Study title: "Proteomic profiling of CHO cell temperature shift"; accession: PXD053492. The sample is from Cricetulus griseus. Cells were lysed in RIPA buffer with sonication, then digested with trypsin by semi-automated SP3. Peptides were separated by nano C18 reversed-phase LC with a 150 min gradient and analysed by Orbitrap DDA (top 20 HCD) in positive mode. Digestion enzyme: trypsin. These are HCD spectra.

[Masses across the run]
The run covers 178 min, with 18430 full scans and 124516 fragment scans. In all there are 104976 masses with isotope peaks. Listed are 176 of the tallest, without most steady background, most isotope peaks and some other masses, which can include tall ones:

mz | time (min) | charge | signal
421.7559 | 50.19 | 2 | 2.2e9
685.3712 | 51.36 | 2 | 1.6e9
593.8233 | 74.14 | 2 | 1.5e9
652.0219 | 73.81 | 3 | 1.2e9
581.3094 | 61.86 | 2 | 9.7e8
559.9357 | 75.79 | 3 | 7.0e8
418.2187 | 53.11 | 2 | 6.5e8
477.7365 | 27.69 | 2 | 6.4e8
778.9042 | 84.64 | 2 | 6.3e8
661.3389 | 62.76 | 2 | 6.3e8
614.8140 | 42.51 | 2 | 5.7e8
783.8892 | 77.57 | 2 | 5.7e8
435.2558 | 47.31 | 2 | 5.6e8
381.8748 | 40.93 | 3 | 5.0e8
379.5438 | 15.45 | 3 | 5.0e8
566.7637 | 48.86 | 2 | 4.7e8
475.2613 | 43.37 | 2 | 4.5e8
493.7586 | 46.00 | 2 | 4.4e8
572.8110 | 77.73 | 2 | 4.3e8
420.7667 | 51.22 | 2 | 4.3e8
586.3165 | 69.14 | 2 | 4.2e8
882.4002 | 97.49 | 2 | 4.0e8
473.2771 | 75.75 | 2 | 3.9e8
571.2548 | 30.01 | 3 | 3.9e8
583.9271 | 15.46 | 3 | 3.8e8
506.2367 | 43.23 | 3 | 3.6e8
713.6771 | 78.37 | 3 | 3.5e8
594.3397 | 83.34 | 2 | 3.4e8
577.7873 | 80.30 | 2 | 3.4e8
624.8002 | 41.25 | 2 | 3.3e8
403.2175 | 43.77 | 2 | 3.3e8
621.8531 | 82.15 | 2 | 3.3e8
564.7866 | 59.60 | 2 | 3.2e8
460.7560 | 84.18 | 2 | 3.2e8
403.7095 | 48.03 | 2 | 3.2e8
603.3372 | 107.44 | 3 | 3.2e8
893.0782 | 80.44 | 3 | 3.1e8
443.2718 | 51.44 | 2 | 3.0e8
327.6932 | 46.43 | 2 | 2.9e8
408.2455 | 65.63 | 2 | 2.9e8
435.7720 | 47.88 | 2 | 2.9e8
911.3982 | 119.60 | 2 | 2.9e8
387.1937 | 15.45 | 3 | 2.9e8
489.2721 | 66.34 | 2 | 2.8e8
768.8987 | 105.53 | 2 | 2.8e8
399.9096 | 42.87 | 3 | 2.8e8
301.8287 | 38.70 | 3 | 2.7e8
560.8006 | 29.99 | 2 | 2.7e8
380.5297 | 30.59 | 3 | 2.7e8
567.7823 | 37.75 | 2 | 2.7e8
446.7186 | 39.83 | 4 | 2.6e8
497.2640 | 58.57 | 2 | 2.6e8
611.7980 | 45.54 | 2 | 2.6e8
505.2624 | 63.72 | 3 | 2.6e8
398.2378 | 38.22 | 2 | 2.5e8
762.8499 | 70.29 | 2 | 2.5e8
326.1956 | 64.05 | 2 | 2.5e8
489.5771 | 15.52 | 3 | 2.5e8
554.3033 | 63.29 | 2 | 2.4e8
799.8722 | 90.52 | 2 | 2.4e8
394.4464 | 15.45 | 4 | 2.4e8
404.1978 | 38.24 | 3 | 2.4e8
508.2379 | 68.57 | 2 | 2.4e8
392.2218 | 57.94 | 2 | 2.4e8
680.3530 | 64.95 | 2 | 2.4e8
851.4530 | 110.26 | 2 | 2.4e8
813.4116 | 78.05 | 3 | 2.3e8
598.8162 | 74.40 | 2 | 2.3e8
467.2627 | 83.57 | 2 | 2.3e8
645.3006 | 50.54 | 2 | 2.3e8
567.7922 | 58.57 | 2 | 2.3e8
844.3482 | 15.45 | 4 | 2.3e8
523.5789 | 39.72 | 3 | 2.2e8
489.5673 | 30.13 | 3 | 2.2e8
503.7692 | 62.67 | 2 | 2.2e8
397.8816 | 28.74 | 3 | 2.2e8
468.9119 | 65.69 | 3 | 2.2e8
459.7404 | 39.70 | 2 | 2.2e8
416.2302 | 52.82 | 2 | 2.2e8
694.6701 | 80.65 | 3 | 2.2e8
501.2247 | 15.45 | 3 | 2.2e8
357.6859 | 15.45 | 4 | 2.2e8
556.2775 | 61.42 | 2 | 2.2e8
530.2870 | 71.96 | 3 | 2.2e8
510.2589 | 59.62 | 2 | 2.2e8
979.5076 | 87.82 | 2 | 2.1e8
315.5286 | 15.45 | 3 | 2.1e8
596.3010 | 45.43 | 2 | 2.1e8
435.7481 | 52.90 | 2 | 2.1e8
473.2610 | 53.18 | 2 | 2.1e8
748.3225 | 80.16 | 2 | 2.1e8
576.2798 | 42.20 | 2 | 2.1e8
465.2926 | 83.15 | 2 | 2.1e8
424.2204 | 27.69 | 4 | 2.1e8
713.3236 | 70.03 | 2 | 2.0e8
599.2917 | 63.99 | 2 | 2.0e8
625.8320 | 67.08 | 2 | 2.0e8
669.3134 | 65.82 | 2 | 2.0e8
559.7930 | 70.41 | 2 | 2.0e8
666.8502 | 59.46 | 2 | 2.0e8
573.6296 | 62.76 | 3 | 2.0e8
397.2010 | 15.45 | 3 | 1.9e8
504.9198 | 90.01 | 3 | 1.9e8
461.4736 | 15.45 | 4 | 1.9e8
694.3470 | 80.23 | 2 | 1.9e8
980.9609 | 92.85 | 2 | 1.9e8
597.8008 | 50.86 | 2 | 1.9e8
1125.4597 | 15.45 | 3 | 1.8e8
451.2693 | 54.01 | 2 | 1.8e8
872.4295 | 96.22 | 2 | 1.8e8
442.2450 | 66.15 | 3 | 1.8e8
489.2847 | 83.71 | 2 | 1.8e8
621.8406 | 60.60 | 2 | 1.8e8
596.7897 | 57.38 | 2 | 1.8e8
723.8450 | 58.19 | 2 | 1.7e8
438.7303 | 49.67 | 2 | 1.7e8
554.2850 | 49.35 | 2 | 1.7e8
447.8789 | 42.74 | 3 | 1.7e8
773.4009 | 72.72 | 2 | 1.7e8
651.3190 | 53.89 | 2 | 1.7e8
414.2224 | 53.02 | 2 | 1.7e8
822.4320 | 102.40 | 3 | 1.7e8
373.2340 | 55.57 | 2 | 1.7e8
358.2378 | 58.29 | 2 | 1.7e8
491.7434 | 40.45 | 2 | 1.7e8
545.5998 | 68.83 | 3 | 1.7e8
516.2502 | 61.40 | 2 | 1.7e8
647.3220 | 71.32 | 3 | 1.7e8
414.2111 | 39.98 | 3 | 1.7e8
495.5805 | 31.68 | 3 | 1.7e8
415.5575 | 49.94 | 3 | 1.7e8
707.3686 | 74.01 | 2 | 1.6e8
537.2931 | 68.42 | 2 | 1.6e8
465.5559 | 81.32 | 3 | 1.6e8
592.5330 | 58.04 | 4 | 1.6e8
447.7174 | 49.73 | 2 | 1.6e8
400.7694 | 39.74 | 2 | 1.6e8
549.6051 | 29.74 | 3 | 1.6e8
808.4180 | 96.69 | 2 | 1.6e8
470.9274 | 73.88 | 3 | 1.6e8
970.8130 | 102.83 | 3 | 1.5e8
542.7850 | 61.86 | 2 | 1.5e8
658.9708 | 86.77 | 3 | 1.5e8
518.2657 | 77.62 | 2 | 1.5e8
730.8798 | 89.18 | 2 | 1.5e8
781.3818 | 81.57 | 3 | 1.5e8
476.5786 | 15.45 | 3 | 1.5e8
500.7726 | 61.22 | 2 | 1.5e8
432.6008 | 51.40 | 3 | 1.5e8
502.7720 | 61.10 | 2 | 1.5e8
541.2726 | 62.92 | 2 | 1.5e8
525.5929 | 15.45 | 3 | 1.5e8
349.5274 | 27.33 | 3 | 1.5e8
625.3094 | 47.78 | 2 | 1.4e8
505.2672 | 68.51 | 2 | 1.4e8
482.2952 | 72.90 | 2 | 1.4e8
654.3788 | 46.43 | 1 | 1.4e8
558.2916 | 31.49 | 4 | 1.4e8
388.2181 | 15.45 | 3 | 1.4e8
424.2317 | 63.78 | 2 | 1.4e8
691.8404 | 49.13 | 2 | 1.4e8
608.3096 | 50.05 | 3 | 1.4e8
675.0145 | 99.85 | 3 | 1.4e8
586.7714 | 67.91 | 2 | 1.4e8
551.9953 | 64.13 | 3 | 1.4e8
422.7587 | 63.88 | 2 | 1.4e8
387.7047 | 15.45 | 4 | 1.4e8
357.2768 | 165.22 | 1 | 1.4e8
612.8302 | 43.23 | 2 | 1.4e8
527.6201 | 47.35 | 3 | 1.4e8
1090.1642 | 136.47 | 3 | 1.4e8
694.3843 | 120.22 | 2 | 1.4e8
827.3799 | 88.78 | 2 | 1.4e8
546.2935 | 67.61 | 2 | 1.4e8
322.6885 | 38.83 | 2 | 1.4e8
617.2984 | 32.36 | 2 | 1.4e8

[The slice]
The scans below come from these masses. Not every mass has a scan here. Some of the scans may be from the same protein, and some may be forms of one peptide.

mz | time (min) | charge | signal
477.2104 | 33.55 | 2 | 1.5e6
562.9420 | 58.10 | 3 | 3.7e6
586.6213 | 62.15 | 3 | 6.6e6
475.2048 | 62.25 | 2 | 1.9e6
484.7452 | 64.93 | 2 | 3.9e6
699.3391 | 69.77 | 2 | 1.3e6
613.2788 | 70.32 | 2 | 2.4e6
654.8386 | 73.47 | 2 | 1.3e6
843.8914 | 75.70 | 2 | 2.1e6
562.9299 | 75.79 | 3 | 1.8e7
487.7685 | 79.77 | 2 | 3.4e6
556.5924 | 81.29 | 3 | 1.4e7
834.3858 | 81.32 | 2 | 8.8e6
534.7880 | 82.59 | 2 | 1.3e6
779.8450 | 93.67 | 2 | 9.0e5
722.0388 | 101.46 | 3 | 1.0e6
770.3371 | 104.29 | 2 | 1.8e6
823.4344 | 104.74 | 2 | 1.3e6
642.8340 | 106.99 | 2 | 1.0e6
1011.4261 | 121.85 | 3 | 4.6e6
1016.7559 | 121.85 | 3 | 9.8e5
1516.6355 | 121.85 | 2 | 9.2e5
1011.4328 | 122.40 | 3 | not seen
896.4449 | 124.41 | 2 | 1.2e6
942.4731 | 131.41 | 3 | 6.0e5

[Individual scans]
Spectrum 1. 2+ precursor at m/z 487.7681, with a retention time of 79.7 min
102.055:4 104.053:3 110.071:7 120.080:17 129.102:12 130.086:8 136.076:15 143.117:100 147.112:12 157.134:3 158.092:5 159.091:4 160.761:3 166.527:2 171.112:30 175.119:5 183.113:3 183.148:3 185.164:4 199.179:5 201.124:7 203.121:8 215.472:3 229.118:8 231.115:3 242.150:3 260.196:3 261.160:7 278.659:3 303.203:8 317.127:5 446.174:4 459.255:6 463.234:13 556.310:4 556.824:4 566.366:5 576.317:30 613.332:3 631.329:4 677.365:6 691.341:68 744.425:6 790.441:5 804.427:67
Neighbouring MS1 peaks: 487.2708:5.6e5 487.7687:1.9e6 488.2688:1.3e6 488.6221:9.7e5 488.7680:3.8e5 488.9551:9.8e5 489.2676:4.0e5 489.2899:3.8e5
Peak identities: 147.112 (y1), 303.203 (y3), 463.234 (y4), 576.317 (y5), 691.341 (y6), 804.427 (y7), 459.255 (y8++), 171.112 (b2), 129.102 (y1-H2O), 130.086 (y1-NH3), 143.117 (a2), 201.124 (internal-LD-CO), 229.118 (internal-LD), 317.127 (internal-C(+57.02)GV)
Matches:
1) GLLDIC(+57.02)GVK: 99%
Source protein: Prostaglandin reductase 1 (Ptgr1, A0A8C2LI73)

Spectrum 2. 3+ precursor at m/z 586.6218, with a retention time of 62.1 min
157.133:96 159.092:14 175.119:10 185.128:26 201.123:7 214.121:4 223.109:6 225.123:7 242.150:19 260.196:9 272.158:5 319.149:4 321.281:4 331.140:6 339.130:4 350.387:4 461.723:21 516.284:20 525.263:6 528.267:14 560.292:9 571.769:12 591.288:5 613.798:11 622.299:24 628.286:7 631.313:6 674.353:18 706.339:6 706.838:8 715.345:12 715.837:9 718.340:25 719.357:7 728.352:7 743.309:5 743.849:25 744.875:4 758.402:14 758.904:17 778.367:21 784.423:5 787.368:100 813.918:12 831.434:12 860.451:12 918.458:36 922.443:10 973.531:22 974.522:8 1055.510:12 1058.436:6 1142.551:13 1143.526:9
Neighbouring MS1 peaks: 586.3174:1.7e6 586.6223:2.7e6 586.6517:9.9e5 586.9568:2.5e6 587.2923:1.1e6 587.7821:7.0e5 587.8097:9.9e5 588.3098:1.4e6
Peak identities: 175.119 (y1), 516.284 (y5), 631.313 (y6), 718.340 (y7), 831.434 (y8), 918.458 (y9), 1055.510 (y10), 528.267 (y10++), 1142.551 (y11), 622.299 (y12++), 715.345 (y13++), 743.849 (y14++), 787.368 (y15++), 185.128 (b2), 272.158 (b3), 613.798 (y12-NH3++), 706.339 (y13-H2O++), 706.838 (y13-NH3++), 778.367 (y15-H2O++), 157.133 (a2), 201.123 (internal-LS), 331.140 (internal-SGW), 159.092 (immonium W)
Matches:
1) ALSGWTSHSISDGNGLR: 99%
Source protein: Prostaglandin reductase 1 (Ptgr1, A0A8C2LI73)

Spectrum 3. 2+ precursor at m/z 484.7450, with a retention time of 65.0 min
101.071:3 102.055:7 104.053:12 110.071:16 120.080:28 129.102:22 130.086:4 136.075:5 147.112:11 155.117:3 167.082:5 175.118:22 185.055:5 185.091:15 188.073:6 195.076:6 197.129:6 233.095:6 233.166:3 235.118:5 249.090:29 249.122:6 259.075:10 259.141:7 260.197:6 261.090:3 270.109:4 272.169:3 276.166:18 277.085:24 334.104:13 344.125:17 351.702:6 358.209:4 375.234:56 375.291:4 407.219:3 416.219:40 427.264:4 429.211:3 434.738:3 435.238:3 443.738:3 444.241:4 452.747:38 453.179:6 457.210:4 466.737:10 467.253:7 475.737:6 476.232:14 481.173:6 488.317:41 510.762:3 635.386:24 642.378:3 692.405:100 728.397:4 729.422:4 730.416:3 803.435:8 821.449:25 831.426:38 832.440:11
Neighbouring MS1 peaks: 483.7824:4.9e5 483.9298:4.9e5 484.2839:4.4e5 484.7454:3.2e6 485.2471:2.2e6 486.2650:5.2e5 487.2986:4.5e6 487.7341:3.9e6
Peak identities: 175.118 (y1), 276.166 (y2), 375.234 (y3), 488.317 (y4), 635.386 (y5), 692.405 (y6), 821.449 (y7), 277.085 (b2), 334.104 (b3), 481.173 (b4), 259.141 (y2-NH3), 358.209 (y3-NH3), 803.435 (y7-H2O), 259.075 (b2-H2O), 270.109 (b3-CH4SO), 249.090 (a2), 453.179 (a4), 452.747 (precursor-CH4SO++), 475.737 (precursor-H2O++), 476.232 (precursor-NH3++), 102.055 (immonium E), 104.053 (immonium M), 120.080 (immonium F)
Matches:
1) M(+15.99)EGFIVTR: 99%
Source protein: Prostaglandin reductase 1 (Ptgr1, A0A8C2LI73)

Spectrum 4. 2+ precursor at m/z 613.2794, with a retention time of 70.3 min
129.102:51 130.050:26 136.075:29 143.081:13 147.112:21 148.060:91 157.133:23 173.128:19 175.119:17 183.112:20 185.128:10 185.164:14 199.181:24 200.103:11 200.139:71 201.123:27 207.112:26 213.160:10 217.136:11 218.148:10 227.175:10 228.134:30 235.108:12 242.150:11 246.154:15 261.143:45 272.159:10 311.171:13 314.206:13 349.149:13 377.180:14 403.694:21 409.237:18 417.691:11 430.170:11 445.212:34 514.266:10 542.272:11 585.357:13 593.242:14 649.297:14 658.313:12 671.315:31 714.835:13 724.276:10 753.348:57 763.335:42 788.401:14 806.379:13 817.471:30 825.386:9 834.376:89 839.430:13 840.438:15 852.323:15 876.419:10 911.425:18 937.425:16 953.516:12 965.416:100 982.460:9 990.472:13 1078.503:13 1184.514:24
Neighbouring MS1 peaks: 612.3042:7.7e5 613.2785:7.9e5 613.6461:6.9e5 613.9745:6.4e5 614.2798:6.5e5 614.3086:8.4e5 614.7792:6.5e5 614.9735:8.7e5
Peak identities: 148.060 (y1), 261.143 (y2), 242.150 (b2), 542.272 (b4), 671.315 (b5), 834.376 (b6), 417.691 (b6++), 965.416 (b7), 1078.503 (b8), 130.050 (y1-H2O), 806.379 (a6), 937.425 (a7), 430.170 (internal-YHE), 136.075 (immonium Y)
Matches:
1) IQYHEYMLE: 99%
Source protein: Prostaglandin reductase 1 (Ptgr1, A0A8C2LI73)

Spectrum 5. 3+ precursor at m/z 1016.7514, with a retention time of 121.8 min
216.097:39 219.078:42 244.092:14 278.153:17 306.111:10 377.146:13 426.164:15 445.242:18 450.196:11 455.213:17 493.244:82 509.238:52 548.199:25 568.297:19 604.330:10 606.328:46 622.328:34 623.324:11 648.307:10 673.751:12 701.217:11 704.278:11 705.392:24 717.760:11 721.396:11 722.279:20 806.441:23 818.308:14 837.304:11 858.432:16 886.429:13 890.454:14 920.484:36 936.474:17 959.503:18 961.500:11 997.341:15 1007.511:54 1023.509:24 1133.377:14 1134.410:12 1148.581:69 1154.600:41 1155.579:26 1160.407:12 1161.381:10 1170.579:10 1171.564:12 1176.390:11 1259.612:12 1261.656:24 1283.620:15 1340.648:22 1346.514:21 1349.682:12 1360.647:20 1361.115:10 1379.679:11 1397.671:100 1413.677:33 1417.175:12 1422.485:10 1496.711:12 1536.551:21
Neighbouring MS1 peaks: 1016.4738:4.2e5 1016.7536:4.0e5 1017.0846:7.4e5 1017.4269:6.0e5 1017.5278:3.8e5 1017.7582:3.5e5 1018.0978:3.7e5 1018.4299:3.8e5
Peak identities: 278.153 (y2), 493.244 (y4), 606.328 (y5), 705.392 (y6), 806.441 (y7), 920.484 (y8), 1007.511 (y9), 1154.600 (y10), 1283.620 (y11), 1340.648 (y12), 1397.671 (y13), 219.078 (b2), 306.111 (b3), 1176.390 (b10), 1379.679 (y13-H2O), 244.092 (internal-GGE), 377.146 (internal-FDN), 426.164 (internal-YFD), 450.196 (internal-FSNT), 548.199 (internal-PDGYD)
Matches:
1) M(+15.99)ASPDGYDC(+57.02)YFDNVGGEFSNTVISQMK: 99%
Source protein: Prostaglandin reductase 1 (Ptgr1, A0A8C2LI73)

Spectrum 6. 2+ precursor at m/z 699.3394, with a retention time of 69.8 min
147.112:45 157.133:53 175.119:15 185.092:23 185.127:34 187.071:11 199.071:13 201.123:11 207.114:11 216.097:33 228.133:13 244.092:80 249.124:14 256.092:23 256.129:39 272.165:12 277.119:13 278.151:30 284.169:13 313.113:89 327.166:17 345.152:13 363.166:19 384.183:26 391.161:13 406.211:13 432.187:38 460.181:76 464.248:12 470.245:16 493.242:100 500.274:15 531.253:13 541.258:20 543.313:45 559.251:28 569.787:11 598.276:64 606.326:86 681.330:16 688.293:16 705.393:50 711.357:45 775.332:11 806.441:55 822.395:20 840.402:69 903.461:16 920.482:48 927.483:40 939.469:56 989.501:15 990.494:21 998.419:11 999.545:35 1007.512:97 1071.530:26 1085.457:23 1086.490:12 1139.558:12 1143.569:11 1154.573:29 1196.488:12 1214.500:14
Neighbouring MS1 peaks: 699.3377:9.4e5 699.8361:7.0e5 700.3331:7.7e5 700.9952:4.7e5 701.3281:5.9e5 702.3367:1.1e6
Against scan 5, this peptide measures about 1650.57 Da lighter. Shared peaks include scan 5's y2, y4, y5, y6, y7, y8 and y9.
Peak identities: 147.112 (y1), 278.151 (y2), 406.211 (y3), 493.242 (y4), 606.326 (y5), 705.393 (y6), 806.441 (y7), 920.482 (y8), 1007.512 (y9), 1154.573 (y10), 244.092 (b3), 391.161 (b4), 903.461 (y8-NH3), 989.501 (y9-H2O), 990.494 (y9-NH3), 460.181 (b5-H2O), 216.097 (a3), 363.166 (a4), 187.071 (internal-GE), 201.123 (internal-TV), 249.124 (internal-EF-CO), 277.119 (internal-EF)
Matches:
1) GGEFSNTVISQMK: 99%
Source protein: Prostaglandin reductase 1 (Ptgr1, A0A8C2LI73)

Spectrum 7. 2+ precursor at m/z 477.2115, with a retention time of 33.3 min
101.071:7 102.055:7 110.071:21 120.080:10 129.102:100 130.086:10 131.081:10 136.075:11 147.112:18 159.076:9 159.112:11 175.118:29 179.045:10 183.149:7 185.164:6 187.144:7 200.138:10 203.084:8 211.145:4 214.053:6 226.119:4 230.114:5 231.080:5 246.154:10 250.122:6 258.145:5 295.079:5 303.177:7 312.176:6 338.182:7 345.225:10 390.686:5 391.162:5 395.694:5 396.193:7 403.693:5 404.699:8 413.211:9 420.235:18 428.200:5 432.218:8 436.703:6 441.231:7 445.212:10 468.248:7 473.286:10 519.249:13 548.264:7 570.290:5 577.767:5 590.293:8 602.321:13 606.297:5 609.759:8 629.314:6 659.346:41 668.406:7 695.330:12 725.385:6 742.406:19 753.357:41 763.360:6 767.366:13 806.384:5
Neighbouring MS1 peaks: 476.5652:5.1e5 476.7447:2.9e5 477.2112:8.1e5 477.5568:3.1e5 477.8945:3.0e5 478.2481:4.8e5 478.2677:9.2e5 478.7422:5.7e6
Peak identities: 175.118 (y1), 246.154 (y2), 345.225 (y3), 473.286 (y4), 602.321 (y5), 659.346 (y6), 806.384 (y7), 403.693 (y7++), 295.079 (b2), 231.080 (b2-CH4SO), 445.212 (precursor-CH4SO++), 101.071 (immonium Q), 102.055 (immonium E)
Matches:
1) M(+15.99)M(+15.99)GEQVAR: 99%
Source protein: Prostaglandin reductase 1 (Ptgr1, A0A8C2LI73)

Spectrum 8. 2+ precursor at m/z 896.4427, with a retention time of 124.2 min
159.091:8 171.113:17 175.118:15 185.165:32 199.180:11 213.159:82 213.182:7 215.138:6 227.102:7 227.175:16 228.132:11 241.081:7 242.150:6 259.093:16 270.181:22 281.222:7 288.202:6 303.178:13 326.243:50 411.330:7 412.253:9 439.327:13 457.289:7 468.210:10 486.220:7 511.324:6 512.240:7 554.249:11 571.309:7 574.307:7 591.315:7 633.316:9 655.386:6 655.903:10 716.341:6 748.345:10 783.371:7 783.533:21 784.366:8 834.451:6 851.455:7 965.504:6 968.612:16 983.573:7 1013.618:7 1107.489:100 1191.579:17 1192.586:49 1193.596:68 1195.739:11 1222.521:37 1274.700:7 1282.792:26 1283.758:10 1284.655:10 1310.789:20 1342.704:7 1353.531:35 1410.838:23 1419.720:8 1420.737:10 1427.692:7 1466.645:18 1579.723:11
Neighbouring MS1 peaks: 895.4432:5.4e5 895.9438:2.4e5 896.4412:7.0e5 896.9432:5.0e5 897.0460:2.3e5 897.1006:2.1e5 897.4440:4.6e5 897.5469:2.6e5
Peak identities: 175.118 (y1), 633.316 (y5), 748.345 (y6), 1107.489 (y9), 554.249 (y9++), 1222.521 (y10), 1466.645 (y12), 1579.723 (y13), 213.159 (b2), 326.243 (b3), 439.327 (b4), 185.165 (a2), 411.330 (a4)
Matches:
1) IVIIMDPFDDDLTER: 99%
Source protein: Long-chain-fatty-acid--CoA ligase (Acsl5, A0A8C2MK35)
Another precursor seems to contribute: VAVLGASGGIGQPLSLLLK (2+), giving 171.113 (b2), 270.181 (b3), 511.324 (b6), 783.533 (y7), 968.612 (y9), 1195.739 (y12)

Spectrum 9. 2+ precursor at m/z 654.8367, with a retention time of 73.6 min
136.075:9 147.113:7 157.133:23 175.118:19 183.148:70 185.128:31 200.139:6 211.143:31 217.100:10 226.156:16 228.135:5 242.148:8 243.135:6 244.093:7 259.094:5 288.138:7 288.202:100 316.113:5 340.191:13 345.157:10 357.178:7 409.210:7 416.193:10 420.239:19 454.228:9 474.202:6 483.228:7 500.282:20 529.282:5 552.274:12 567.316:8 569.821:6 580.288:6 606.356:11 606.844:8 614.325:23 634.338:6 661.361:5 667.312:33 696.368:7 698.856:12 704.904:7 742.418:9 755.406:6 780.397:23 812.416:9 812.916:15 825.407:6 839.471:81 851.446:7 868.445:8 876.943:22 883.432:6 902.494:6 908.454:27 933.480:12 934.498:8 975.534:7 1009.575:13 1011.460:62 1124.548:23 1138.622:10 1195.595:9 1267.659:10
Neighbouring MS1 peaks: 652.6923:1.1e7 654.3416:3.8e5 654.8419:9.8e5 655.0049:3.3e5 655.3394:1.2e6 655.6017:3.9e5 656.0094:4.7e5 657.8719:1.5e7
Peak identities: 175.118 (y1), 580.288 (y4), 667.312 (y5), 780.397 (y6), 908.454 (y8), 1011.460 (y9), 1124.548 (y10), 1195.595 (y11), 185.128 (b2), 529.282 (b6), 157.133 (a2), 242.148 (internal-GAI), 288.138 (internal-AIC), 345.157 (internal-AICG), 136.075 (immonium Y)
Matches:
1) IAICGAISQYNR: 99%
Source protein: Prostaglandin reductase 1 (Ptgr1, A0A8C2LI73)

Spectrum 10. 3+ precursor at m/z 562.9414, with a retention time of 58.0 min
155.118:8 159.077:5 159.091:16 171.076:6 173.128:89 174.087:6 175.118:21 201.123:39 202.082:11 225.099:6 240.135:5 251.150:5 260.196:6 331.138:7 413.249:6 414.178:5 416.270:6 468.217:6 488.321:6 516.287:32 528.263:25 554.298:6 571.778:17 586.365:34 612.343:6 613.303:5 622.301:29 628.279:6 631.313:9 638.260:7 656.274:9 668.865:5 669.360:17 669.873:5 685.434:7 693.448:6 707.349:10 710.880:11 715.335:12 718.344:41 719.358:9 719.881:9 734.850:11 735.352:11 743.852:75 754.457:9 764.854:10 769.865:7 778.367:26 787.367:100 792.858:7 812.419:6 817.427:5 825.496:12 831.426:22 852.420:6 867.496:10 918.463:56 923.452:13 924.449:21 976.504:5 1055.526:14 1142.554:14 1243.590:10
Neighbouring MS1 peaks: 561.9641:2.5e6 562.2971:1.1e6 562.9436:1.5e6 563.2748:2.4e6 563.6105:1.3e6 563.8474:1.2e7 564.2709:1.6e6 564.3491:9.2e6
Against scan 2, the neutral mass is about 71.04 Da lighter. Recurring here: scan 2's y9, y10, y10++, y11, y12++, y13++, y14++ and y15++. Shifted by that mass: scan 2's b3 to 201.123 (b2 here).
Peak identities: 175.118 (y1), 516.287 (y5), 631.313 (y6), 718.344 (y7), 831.426 (y8), 918.463 (y9), 1055.526 (y10), 528.263 (y10++), 1142.554 (y11), 571.778 (y11++), 1243.590 (y12), 622.301 (y12++), 715.335 (y13++), 743.852 (y14++), 787.367 (y15++), 201.123 (b2), 613.303 (y6-H2O), 734.850 (y14-H2O++), 778.367 (y15-H2O++), 240.135 (b3-H2O), 173.128 (a2), 225.099 (internal-SH), 331.138 (internal-SGW), 159.091 (immonium W), 735.352 (y14-H2O++ M+1)
Matches:
1) LSGWTSHSISDGNGLR: 99%
Source protein: Prostaglandin reductase 1 (Ptgr1, A0A8C2LI73)

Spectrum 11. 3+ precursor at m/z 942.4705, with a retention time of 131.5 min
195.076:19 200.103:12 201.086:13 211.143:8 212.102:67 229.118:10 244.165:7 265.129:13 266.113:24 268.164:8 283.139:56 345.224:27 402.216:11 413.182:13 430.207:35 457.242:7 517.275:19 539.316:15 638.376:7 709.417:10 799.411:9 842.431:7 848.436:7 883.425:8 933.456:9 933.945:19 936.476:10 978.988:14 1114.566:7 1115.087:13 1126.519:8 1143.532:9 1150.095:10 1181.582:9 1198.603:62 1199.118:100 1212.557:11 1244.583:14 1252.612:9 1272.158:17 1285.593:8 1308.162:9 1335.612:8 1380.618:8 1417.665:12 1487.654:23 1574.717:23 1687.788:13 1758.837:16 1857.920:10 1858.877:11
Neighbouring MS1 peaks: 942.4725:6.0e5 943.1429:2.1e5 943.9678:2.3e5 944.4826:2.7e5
Peak identities: 345.224 (y3), 517.275 (y5), 1143.532 (y11), 1244.583 (y12), 1574.717 (y15), 1687.788 (y16), 1758.837 (y17), 1857.920 (y18), 978.988 (y19++), 1114.566 (y22++), 1150.095 (y23++), 1198.603 (y24++), 1272.158 (y25++), 848.436 (y25+++), 212.102 (b2), 283.139 (b3), 430.207 (b4), 1126.519 (y11-NH3), 195.076 (b2-NH3), 265.129 (b3-H2O), 266.113 (b3-NH3), 413.182 (b4-NH3), 936.476 (precursor-H2O+++), 539.316 (internal-PAGTIV)
Matches:
1) NPAFPAGTIVVALSGWTSHSISDGN(+0.98)GLR: 98%
Source protein: Prostaglandin reductase 1 (Ptgr1, A0A8C2LI73)

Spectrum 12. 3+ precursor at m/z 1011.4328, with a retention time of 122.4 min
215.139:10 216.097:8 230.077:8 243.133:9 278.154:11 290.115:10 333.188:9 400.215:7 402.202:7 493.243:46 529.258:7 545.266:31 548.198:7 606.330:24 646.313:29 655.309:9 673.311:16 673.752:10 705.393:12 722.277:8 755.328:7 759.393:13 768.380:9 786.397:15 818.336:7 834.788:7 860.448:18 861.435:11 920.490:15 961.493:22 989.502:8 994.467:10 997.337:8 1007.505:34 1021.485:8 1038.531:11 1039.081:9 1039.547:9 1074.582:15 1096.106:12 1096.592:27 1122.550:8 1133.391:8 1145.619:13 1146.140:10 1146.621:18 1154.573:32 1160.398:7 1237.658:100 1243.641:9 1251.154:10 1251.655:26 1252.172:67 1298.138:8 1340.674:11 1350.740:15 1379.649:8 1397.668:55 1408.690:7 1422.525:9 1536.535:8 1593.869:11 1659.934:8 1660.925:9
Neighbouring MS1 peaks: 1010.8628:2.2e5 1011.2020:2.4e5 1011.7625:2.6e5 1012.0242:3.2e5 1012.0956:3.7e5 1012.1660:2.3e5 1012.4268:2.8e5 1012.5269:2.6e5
Against scan 5, the neutral mass is about 15.96 Da lighter. Recurring here: that scan's y2, y4, y5, y6, y8, y9, y12 and y13.
Peak identities: 278.154 (y2), 493.243 (y4), 606.330 (y5), 705.393 (y6), 920.490 (y8), 1007.505 (y9), 1154.573 (y10), 1340.674 (y12), 1397.668 (y13), 290.115 (b3), 722.277 (b7), 997.337 (b9), 1160.398 (b10), 1536.535 (b13), 989.502 (y9-H2O), 1379.649 (y13-H2O), 548.198 (internal-PDGYD)
Matches:
1) MASPDGYDC(+57.02)YFDNVGGEFSNTVISQMK: 90%
Source protein: Prostaglandin reductase 1 (Ptgr1, A0A8C2LI73)

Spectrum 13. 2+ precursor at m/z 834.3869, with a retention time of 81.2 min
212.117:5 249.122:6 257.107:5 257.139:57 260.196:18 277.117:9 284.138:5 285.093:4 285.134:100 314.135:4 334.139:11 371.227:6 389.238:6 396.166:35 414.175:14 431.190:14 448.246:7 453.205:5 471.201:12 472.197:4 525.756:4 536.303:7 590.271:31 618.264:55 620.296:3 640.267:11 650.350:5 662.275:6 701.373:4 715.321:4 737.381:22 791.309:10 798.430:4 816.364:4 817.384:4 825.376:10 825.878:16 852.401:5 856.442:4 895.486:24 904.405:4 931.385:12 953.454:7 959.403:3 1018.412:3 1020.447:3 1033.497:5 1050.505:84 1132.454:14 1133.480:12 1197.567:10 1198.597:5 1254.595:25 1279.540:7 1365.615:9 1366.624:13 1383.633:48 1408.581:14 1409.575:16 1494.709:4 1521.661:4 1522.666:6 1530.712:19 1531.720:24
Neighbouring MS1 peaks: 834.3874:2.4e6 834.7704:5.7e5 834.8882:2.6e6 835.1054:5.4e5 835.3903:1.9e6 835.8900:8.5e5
Peak identities: 260.196 (y2), 389.238 (y3), 536.303 (y4), 650.350 (y5), 737.381 (y6), 852.401 (y7), 953.454 (y8), 1050.505 (y9), 525.756 (y9++), 1197.567 (y10), 1254.595 (y11), 1383.633 (y12), 1530.712 (y13), 285.134 (b2), 414.175 (b3), 471.201 (b4), 618.264 (b5), 715.321 (b6), 816.364 (b7), 931.385 (b8), 1018.412 (b9), 1132.454 (b10), 1279.540 (b11), 640.267 (b11++), 1408.581 (b12), 1521.661 (b13), 371.227 (y3-H2O), 1033.497 (y9-NH3), 1365.615 (y12-H2O), 1366.624 (y12-NH3), 396.166 (b3-H2O), 257.139 (a2), 590.271 (a5), 825.376 (precursor-H2O++), 825.878 (precursor-NH3++), 249.122 (internal-FE-CO), 277.117 (internal-FE), 314.135 (internal-PTD), 334.139 (internal-FEG), 431.190 (internal-EGFP), 662.275 (internal-PTDSNF), 1409.575 (b12 M+1), 1522.666 (b13 M+1), 1531.720 (y13 M+1)
Matches:
1) HFEGFPTDSNFELK: 99%
Source protein: Prostaglandin reductase 1 (Ptgr1, A0A8C2LI73)

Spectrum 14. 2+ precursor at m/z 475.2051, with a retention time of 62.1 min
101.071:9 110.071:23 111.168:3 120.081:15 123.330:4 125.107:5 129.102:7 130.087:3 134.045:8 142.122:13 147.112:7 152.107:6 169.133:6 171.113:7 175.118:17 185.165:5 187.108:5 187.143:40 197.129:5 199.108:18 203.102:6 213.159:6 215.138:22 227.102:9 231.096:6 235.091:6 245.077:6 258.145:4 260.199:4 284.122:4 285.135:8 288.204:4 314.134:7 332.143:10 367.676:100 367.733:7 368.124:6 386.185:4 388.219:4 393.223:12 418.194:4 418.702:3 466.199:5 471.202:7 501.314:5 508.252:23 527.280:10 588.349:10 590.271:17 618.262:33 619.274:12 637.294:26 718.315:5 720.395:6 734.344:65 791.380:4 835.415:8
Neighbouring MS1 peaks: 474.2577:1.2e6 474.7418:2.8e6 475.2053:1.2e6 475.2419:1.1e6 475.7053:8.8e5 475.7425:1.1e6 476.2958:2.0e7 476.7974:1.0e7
Against scan 13, this peptide measures about 718.36 Da lighter. The peaks in common include scan 13's b2, b4 and b5. Shifted by that mass: scan 13's y8 to 235.091 (y2 here), y9 to 332.143 (y3 here).
Peak identities: 134.045 (y1), 235.091 (y2), 332.143 (y3), 285.135 (b2), 471.202 (b4), 618.262 (b5), 314.134 (y3-H2O), 227.102 (b4-H2O++), 386.185 (a3), 590.271 (a5), 466.199 (precursor-H2O++), 110.071 (immonium H), 120.081 (immonium F)
Matches:
1) HFEGFPTD: 98%
Source protein: Prostaglandin reductase 1 (Ptgr1, A0A8C2LI73)

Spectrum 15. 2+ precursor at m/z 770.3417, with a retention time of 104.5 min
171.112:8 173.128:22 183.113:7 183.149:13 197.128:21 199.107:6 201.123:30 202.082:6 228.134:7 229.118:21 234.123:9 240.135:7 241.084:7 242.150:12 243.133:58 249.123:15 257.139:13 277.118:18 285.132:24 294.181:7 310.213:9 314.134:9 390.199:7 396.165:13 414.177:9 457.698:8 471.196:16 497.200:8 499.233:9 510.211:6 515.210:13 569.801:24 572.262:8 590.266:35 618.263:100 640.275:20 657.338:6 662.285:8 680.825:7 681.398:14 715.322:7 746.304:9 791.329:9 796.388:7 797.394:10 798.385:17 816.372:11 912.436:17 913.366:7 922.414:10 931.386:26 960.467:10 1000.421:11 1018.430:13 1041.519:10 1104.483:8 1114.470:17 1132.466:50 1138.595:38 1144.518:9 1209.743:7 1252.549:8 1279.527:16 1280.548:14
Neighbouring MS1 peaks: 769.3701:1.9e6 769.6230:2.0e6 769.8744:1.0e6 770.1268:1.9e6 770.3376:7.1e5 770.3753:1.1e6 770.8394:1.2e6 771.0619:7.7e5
Relative to scan 13, this peptide measures about 128.09 Da lighter. The peaks in common include that scan's b5, b6, b7, b8, b9, b10, b11 and b11++. Shifted by that mass: that scan's y9 to 922.414 (y8 here).
Peak identities: 922.414 (y8), 285.132 (b2), 414.177 (b3), 471.196 (b4), 618.263 (b5), 715.322 (b6), 816.372 (b7), 931.386 (b8), 1018.430 (b9), 1132.466 (b10), 1279.527 (b11), 640.275 (b11++), 243.133 (y2-H2O), 390.199 (y3-H2O), 396.165 (b3-H2O), 913.366 (b8-H2O), 1000.421 (b9-H2O), 1114.470 (b10-H2O), 257.139 (a2), 171.112 (internal-PT-CO), 199.107 (internal-PT), 202.082 (internal-SN), 249.123 (internal-FE-CO), 277.118 (internal-FE), 314.134 (internal-PTD), 515.210 (internal-PTDSN)
Matches:
1) HFEGFPTDSNFEL: 99%
Source protein: Prostaglandin reductase 1 (Ptgr1, A0A8C2LI73)

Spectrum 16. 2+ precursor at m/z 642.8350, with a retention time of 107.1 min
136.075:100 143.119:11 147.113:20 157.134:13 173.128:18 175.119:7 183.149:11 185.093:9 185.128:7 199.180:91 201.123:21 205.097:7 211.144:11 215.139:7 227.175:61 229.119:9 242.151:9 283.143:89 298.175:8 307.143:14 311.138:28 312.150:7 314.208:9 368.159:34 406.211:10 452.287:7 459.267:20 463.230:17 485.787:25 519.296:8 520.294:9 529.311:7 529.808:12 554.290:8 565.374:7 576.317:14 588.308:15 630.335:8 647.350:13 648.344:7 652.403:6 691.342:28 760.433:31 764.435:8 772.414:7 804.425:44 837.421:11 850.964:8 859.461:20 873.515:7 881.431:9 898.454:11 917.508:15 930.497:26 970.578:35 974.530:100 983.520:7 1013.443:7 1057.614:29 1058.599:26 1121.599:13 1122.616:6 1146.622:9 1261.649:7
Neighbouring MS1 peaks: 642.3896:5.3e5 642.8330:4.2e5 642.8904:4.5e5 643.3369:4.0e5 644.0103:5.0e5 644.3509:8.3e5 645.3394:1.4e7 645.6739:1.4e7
Against scan 1, this peptide measures about 310.13 Da heavier. The peaks in common include scan 1's y1, y4, y5, y6 and y7.
Peak identities: 147.113 (y1), 463.230 (y4), 576.317 (y5), 691.342 (y6), 804.425 (y7), 917.508 (y8), 974.530 (y9), 1121.599 (y10), 311.138 (b2), 368.159 (b3), 283.143 (a2), 199.180 (internal-LL-CO), 201.123 (internal-LD-CO), 205.097 (internal-FG), 227.175 (internal-LL), 229.119 (internal-LD), 136.075 (immonium Y)
Matches:
1) YFGLLDIC(+57.02)GVK: 99%
Source protein: Prostaglandin reductase 1 (Ptgr1, A0A8C2LI73)

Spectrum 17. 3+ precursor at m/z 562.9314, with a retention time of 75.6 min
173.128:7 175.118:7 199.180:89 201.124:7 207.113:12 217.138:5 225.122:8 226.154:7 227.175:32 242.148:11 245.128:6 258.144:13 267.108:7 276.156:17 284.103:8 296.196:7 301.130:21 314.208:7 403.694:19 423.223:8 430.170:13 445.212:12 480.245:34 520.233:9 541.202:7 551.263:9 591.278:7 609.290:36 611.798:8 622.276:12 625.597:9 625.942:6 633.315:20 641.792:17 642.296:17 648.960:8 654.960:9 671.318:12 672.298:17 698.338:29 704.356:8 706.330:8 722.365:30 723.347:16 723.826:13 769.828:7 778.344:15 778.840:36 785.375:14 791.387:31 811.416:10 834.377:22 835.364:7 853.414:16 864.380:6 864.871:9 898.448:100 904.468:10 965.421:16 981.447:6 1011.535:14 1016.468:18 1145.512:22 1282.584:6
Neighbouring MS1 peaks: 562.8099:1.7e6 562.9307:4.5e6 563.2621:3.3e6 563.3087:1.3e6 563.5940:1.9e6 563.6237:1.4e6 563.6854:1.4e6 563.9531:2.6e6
Relative to scan 4, the neutral mass is about 461.23 Da heavier. Recurring here: that scan's b2, b5, b6 and b7. Moved by the same mass: that scan's y1 to 609.290 (y5 here), y2 to 722.365 (y6 here).
Peak identities: 276.156 (y2), 423.223 (y3), 480.245 (y4), 609.290 (y5), 722.365 (y6), 853.414 (y7), 1016.468 (y8), 1145.512 (y9), 1282.584 (y10), 641.792 (y10++), 242.148 (b2), 671.318 (b5), 834.377 (b6), 965.421 (b7), 706.330 (b11++), 258.144 (y2-H2O), 591.278 (y5-H2O), 704.356 (y6-H2O), 778.344 (y12-H2O++), 778.840 (y12-NH3++), 225.122 (b2-NH3), 430.170 (internal-YHE), 642.296 (y10++ M+1)
Matches:
1) IQYHEYMLEGFEK: 99%
Source protein: Prostaglandin reductase 1 (Ptgr1, A0A8C2LI73)
Another precursor seems to contribute: IISIFSSTEK (2+), giving 227.175 (b2), 314.208 (b3), 551.263 (y5), 698.338 (y6), 811.416 (y7), 898.448 (y8), 1011.535 (y9)

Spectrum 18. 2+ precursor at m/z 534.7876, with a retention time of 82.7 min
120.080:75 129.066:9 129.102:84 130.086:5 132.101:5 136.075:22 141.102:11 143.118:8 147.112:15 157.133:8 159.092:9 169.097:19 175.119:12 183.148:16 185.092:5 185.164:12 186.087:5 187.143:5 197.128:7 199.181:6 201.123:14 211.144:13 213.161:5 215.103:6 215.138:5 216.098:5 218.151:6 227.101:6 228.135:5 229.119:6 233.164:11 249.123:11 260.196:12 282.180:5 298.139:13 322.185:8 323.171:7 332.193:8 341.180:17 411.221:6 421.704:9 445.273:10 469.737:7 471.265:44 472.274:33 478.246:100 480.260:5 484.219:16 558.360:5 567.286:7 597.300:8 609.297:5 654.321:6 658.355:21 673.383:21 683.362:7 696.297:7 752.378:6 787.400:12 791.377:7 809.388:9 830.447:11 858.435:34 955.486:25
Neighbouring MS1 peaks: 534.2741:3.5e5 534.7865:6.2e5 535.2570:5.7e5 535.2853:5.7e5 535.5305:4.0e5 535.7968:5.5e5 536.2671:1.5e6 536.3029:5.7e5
Peak identities: 132.101 (y1), 260.196 (y2), 472.274 (y4), 658.355 (y5), 787.400 (y6), 858.435 (y7), 955.486 (y8), 478.246 (y8++), 211.144 (b2), 282.180 (b3), 411.221 (b4), 597.300 (b5), 809.388 (b7), 469.737 (y8-NH3++), 791.377 (b7-H2O), 183.148 (a2), 298.139 (internal-PAE), 341.180 (internal-PDK), 484.219 (internal-PAEW), 696.297 (internal-PAEWPD), 159.092 (immonium W)
Matches:
1) LPAEWPDKL: 99%
Source protein: Prostaglandin reductase 1 (Ptgr1, A0A8C2LI73)

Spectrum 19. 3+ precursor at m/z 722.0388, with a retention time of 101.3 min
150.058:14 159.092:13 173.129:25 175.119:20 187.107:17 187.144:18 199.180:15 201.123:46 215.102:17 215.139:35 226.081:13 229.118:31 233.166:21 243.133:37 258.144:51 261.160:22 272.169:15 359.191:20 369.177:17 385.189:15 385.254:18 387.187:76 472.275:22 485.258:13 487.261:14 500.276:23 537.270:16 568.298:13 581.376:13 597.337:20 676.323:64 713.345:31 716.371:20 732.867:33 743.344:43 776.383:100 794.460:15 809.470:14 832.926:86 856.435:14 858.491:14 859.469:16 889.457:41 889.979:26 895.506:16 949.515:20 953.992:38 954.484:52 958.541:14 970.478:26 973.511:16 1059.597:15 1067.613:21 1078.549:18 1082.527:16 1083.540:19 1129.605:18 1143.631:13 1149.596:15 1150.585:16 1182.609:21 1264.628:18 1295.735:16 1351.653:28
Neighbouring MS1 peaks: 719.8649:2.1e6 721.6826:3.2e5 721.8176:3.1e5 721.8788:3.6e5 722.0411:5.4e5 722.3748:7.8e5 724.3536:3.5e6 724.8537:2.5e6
Peak identities: 537.270 (y4), 949.515 (y8), 1078.549 (y9), 1149.596 (y10), 1264.628 (y11), 1351.653 (y12), 676.323 (y12++), 732.867 (y13++), 776.383 (y14++), 832.926 (y15++), 889.457 (y16++), 953.992 (y17++), 258.144 (b3), 387.187 (b4), 500.276 (b5), 369.177 (b4-H2O), 359.191 (a4), 472.275 (a5), 716.371 (precursor-NH3+++), 173.129 (internal-LS-CO), 201.123 (internal-LS), 215.139 (internal-IE-CO), 243.133 (internal-IE)
Matches:
1) SGIEILSLSDAENLGKENFK: 99%
Source protein: Long-chain-fatty-acid--CoA ligase (Acsl5, A0A8C2MK35)

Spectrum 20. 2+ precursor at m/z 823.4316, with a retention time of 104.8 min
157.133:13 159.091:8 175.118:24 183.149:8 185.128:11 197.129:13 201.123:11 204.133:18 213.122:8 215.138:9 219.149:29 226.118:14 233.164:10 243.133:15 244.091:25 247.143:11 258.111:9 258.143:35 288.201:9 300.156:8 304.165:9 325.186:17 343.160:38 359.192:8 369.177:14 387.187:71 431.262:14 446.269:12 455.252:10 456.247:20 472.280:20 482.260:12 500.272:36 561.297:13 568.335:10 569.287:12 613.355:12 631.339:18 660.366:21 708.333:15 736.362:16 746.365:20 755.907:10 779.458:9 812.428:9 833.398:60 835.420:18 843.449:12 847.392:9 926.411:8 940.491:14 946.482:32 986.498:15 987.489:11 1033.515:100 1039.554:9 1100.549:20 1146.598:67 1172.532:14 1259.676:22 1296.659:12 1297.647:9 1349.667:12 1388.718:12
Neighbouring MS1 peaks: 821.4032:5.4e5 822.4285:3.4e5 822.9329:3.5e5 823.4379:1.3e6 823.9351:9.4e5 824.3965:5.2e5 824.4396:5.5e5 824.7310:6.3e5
Against scan 19, this peptide measures about 518.25 Da lighter. Shared peaks include that scan's b3, b4 and b5. Shifted by that mass: scan 19's y8 to 431.262 (y4 here), y10 to 631.339 (y6 here), y11 to 746.365 (y7 here), y12 to 833.398 (y8 here).
Peak identities: 204.133 (y2), 431.262 (y4), 631.339 (y6), 746.365 (y7), 833.398 (y8), 946.482 (y9), 1033.515 (y10), 1146.598 (y11), 1259.676 (y12), 1388.718 (y13), 258.143 (b3), 387.187 (b4), 500.272 (b5), 613.355 (b6), 369.177 (b4-H2O), 482.260 (b5-H2O), 359.192 (a4), 201.123 (internal-LS), 215.138 (internal-IE-CO), 243.133 (internal-IE), 244.091 (internal-EN), 300.156 (internal-GIE)
Matches:
1) SGIEILSLSDAENLGK: 99%
Source protein: Long-chain-fatty-acid--CoA ligase (Acsl5, A0A8C2MK35)

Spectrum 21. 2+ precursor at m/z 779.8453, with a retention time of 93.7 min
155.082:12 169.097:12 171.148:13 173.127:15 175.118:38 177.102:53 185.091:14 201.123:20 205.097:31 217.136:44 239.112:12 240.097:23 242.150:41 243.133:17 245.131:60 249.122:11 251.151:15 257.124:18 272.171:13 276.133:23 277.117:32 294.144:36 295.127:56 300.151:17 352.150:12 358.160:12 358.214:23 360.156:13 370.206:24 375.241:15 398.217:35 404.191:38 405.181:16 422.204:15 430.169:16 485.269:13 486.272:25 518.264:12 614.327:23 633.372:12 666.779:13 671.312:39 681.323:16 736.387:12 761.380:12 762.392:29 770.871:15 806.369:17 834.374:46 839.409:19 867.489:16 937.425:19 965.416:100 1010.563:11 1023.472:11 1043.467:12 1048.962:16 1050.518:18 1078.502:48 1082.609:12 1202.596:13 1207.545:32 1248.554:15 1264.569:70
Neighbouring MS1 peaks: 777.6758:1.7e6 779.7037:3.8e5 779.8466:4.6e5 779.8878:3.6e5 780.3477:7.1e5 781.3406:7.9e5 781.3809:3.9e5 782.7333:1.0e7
Against scan 17, this peptide measures about 128.10 Da lighter. Shared peaks include that scan's b2, b5, b6 and b7. Moved by the same mass: scan 17's y3 to 295.127 (y2 here), y4 to 352.150 (y3 here).
Peak identities: 295.127 (y2), 352.150 (y3), 242.150 (b2), 671.312 (b5), 834.374 (b6), 965.416 (b7), 1078.502 (b8), 1207.545 (b9), 1264.569 (b10), 277.117 (y2-H2O), 937.425 (a7), 430.169 (internal-YHE)
Matches:
1) IQYHEYMLEGFE: 99%
Source protein: Prostaglandin reductase 1 (Ptgr1, A0A8C2LI73)

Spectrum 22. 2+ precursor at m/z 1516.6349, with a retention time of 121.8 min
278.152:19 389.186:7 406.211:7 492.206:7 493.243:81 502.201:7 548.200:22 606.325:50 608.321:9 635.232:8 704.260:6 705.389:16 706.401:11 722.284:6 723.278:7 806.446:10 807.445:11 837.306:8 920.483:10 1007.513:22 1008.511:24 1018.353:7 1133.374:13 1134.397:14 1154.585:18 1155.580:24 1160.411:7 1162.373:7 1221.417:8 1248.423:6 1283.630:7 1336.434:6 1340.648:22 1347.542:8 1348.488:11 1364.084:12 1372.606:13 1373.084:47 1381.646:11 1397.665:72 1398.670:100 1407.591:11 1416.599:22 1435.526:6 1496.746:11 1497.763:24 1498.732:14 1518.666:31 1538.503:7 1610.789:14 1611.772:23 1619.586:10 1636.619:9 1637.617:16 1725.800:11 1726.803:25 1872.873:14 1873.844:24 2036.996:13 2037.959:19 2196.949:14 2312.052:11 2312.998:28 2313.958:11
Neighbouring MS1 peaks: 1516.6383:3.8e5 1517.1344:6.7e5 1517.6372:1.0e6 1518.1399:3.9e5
The same neutral mass as scan 12, at another charge. Recurring here: that scan's y4, y5, y6, y8, y9, y10, y12 and y13.
Peak identities: 278.152 (y2), 406.211 (y3), 493.243 (y4), 606.325 (y5), 705.389 (y6), 806.446 (y7), 920.483 (y8), 1007.513 (y9), 1154.585 (y10), 1283.630 (y11), 1340.648 (y12), 1397.665 (y13), 1496.746 (y14), 1610.789 (y15), 1725.800 (y16), 1872.873 (y17), 502.201 (b5), 722.284 (b7), 837.306 (b8), 1160.411 (b10), 389.186 (y3-NH3), 704.260 (b7-H2O), 548.200 (internal-PDGYD), 807.445 (y7 M+1), 1008.511 (y9 M+1), 1155.580 (y10 M+1), 1398.670 (y13 M+1)
Matches:
1) MASPDGYDC(+57.02)YFDNVGGEFSNTVISQMK: 99%
Source protein: Prostaglandin reductase 1 (Ptgr1, A0A8C2LI73)

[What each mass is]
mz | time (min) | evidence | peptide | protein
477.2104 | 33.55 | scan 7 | M(+15.99)M(+15.99)GEQVAR | Ptgr1
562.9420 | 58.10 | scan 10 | LSGWTSHSISDGNGLR | Ptgr1
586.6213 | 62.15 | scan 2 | ALSGWTSHSISDGNGLR | Ptgr1
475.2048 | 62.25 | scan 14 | HFEGFPTD | Ptgr1
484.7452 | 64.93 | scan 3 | M(+15.99)EGFIVTR | Ptgr1
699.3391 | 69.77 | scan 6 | GGEFSNTVISQMK | Ptgr1
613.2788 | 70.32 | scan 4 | IQYHEYMLE | Ptgr1
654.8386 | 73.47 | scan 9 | IAICGAISQYNR | Ptgr1
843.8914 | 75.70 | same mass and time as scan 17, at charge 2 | IQYHEYMLEGFEK | Ptgr1
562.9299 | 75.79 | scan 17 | IQYHEYMLEGFEK | Ptgr1
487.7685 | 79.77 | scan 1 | GLLDIC(+57.02)GVK | Ptgr1
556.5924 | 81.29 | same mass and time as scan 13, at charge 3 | HFEGFPTDSNFELK | Ptgr1
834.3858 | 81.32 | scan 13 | HFEGFPTDSNFELK | Ptgr1
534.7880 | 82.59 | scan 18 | LPAEWPDKL | Ptgr1
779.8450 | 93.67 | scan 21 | IQYHEYMLEGFE | Ptgr1
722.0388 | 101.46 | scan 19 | SGIEILSLSDAENLGKENFK | Acsl5
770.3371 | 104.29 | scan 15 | HFEGFPTDSNFEL | Ptgr1
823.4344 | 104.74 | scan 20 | SGIEILSLSDAENLGK | Acsl5
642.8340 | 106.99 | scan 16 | YFGLLDIC(+57.02)GVK | Ptgr1
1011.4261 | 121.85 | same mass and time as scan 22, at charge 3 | MASPDGYDC(+57.02)YFDNVGGEFSNTVISQMK | Ptgr1
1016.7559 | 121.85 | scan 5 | M(+15.99)ASPDGYDC(+57.02)YFDNVGGEFSNTVISQMK | Ptgr1
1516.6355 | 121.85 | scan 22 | MASPDGYDC(+57.02)YFDNVGGEFSNTVISQMK | Ptgr1
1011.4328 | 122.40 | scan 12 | MASPDGYDC(+57.02)YFDNVGGEFSNTVISQMK | Ptgr1
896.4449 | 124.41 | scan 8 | IVIIMDPFDDDLTER | Acsl5
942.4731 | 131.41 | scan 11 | NPAFPAGTIVVALSGWTSHSISDGN(+0.98)GLR | Ptgr1

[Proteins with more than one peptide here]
- Scans 1, 2, 3, 4, 5, 6, 7, 9, 10, 11, 12, 13, 14, 15, 16, 17, 18, 21 and 22: 17 peptides of Prostaglandin reductase 1 (Ptgr1, A0A8C2LI73). These scans cover residues 12-25, 63-70, 76-103, 105-113, 130-140, 205-231, 236-247, 267-274 and 296-308 of its 329 residues.
- Scans 8, 19 and 20: 3 peptides of Long-chain-fatty-acid--CoA ligase (Acsl5, A0A8C2MK35). These scans cover residues 208-222 and 226-245 of its 683 residues.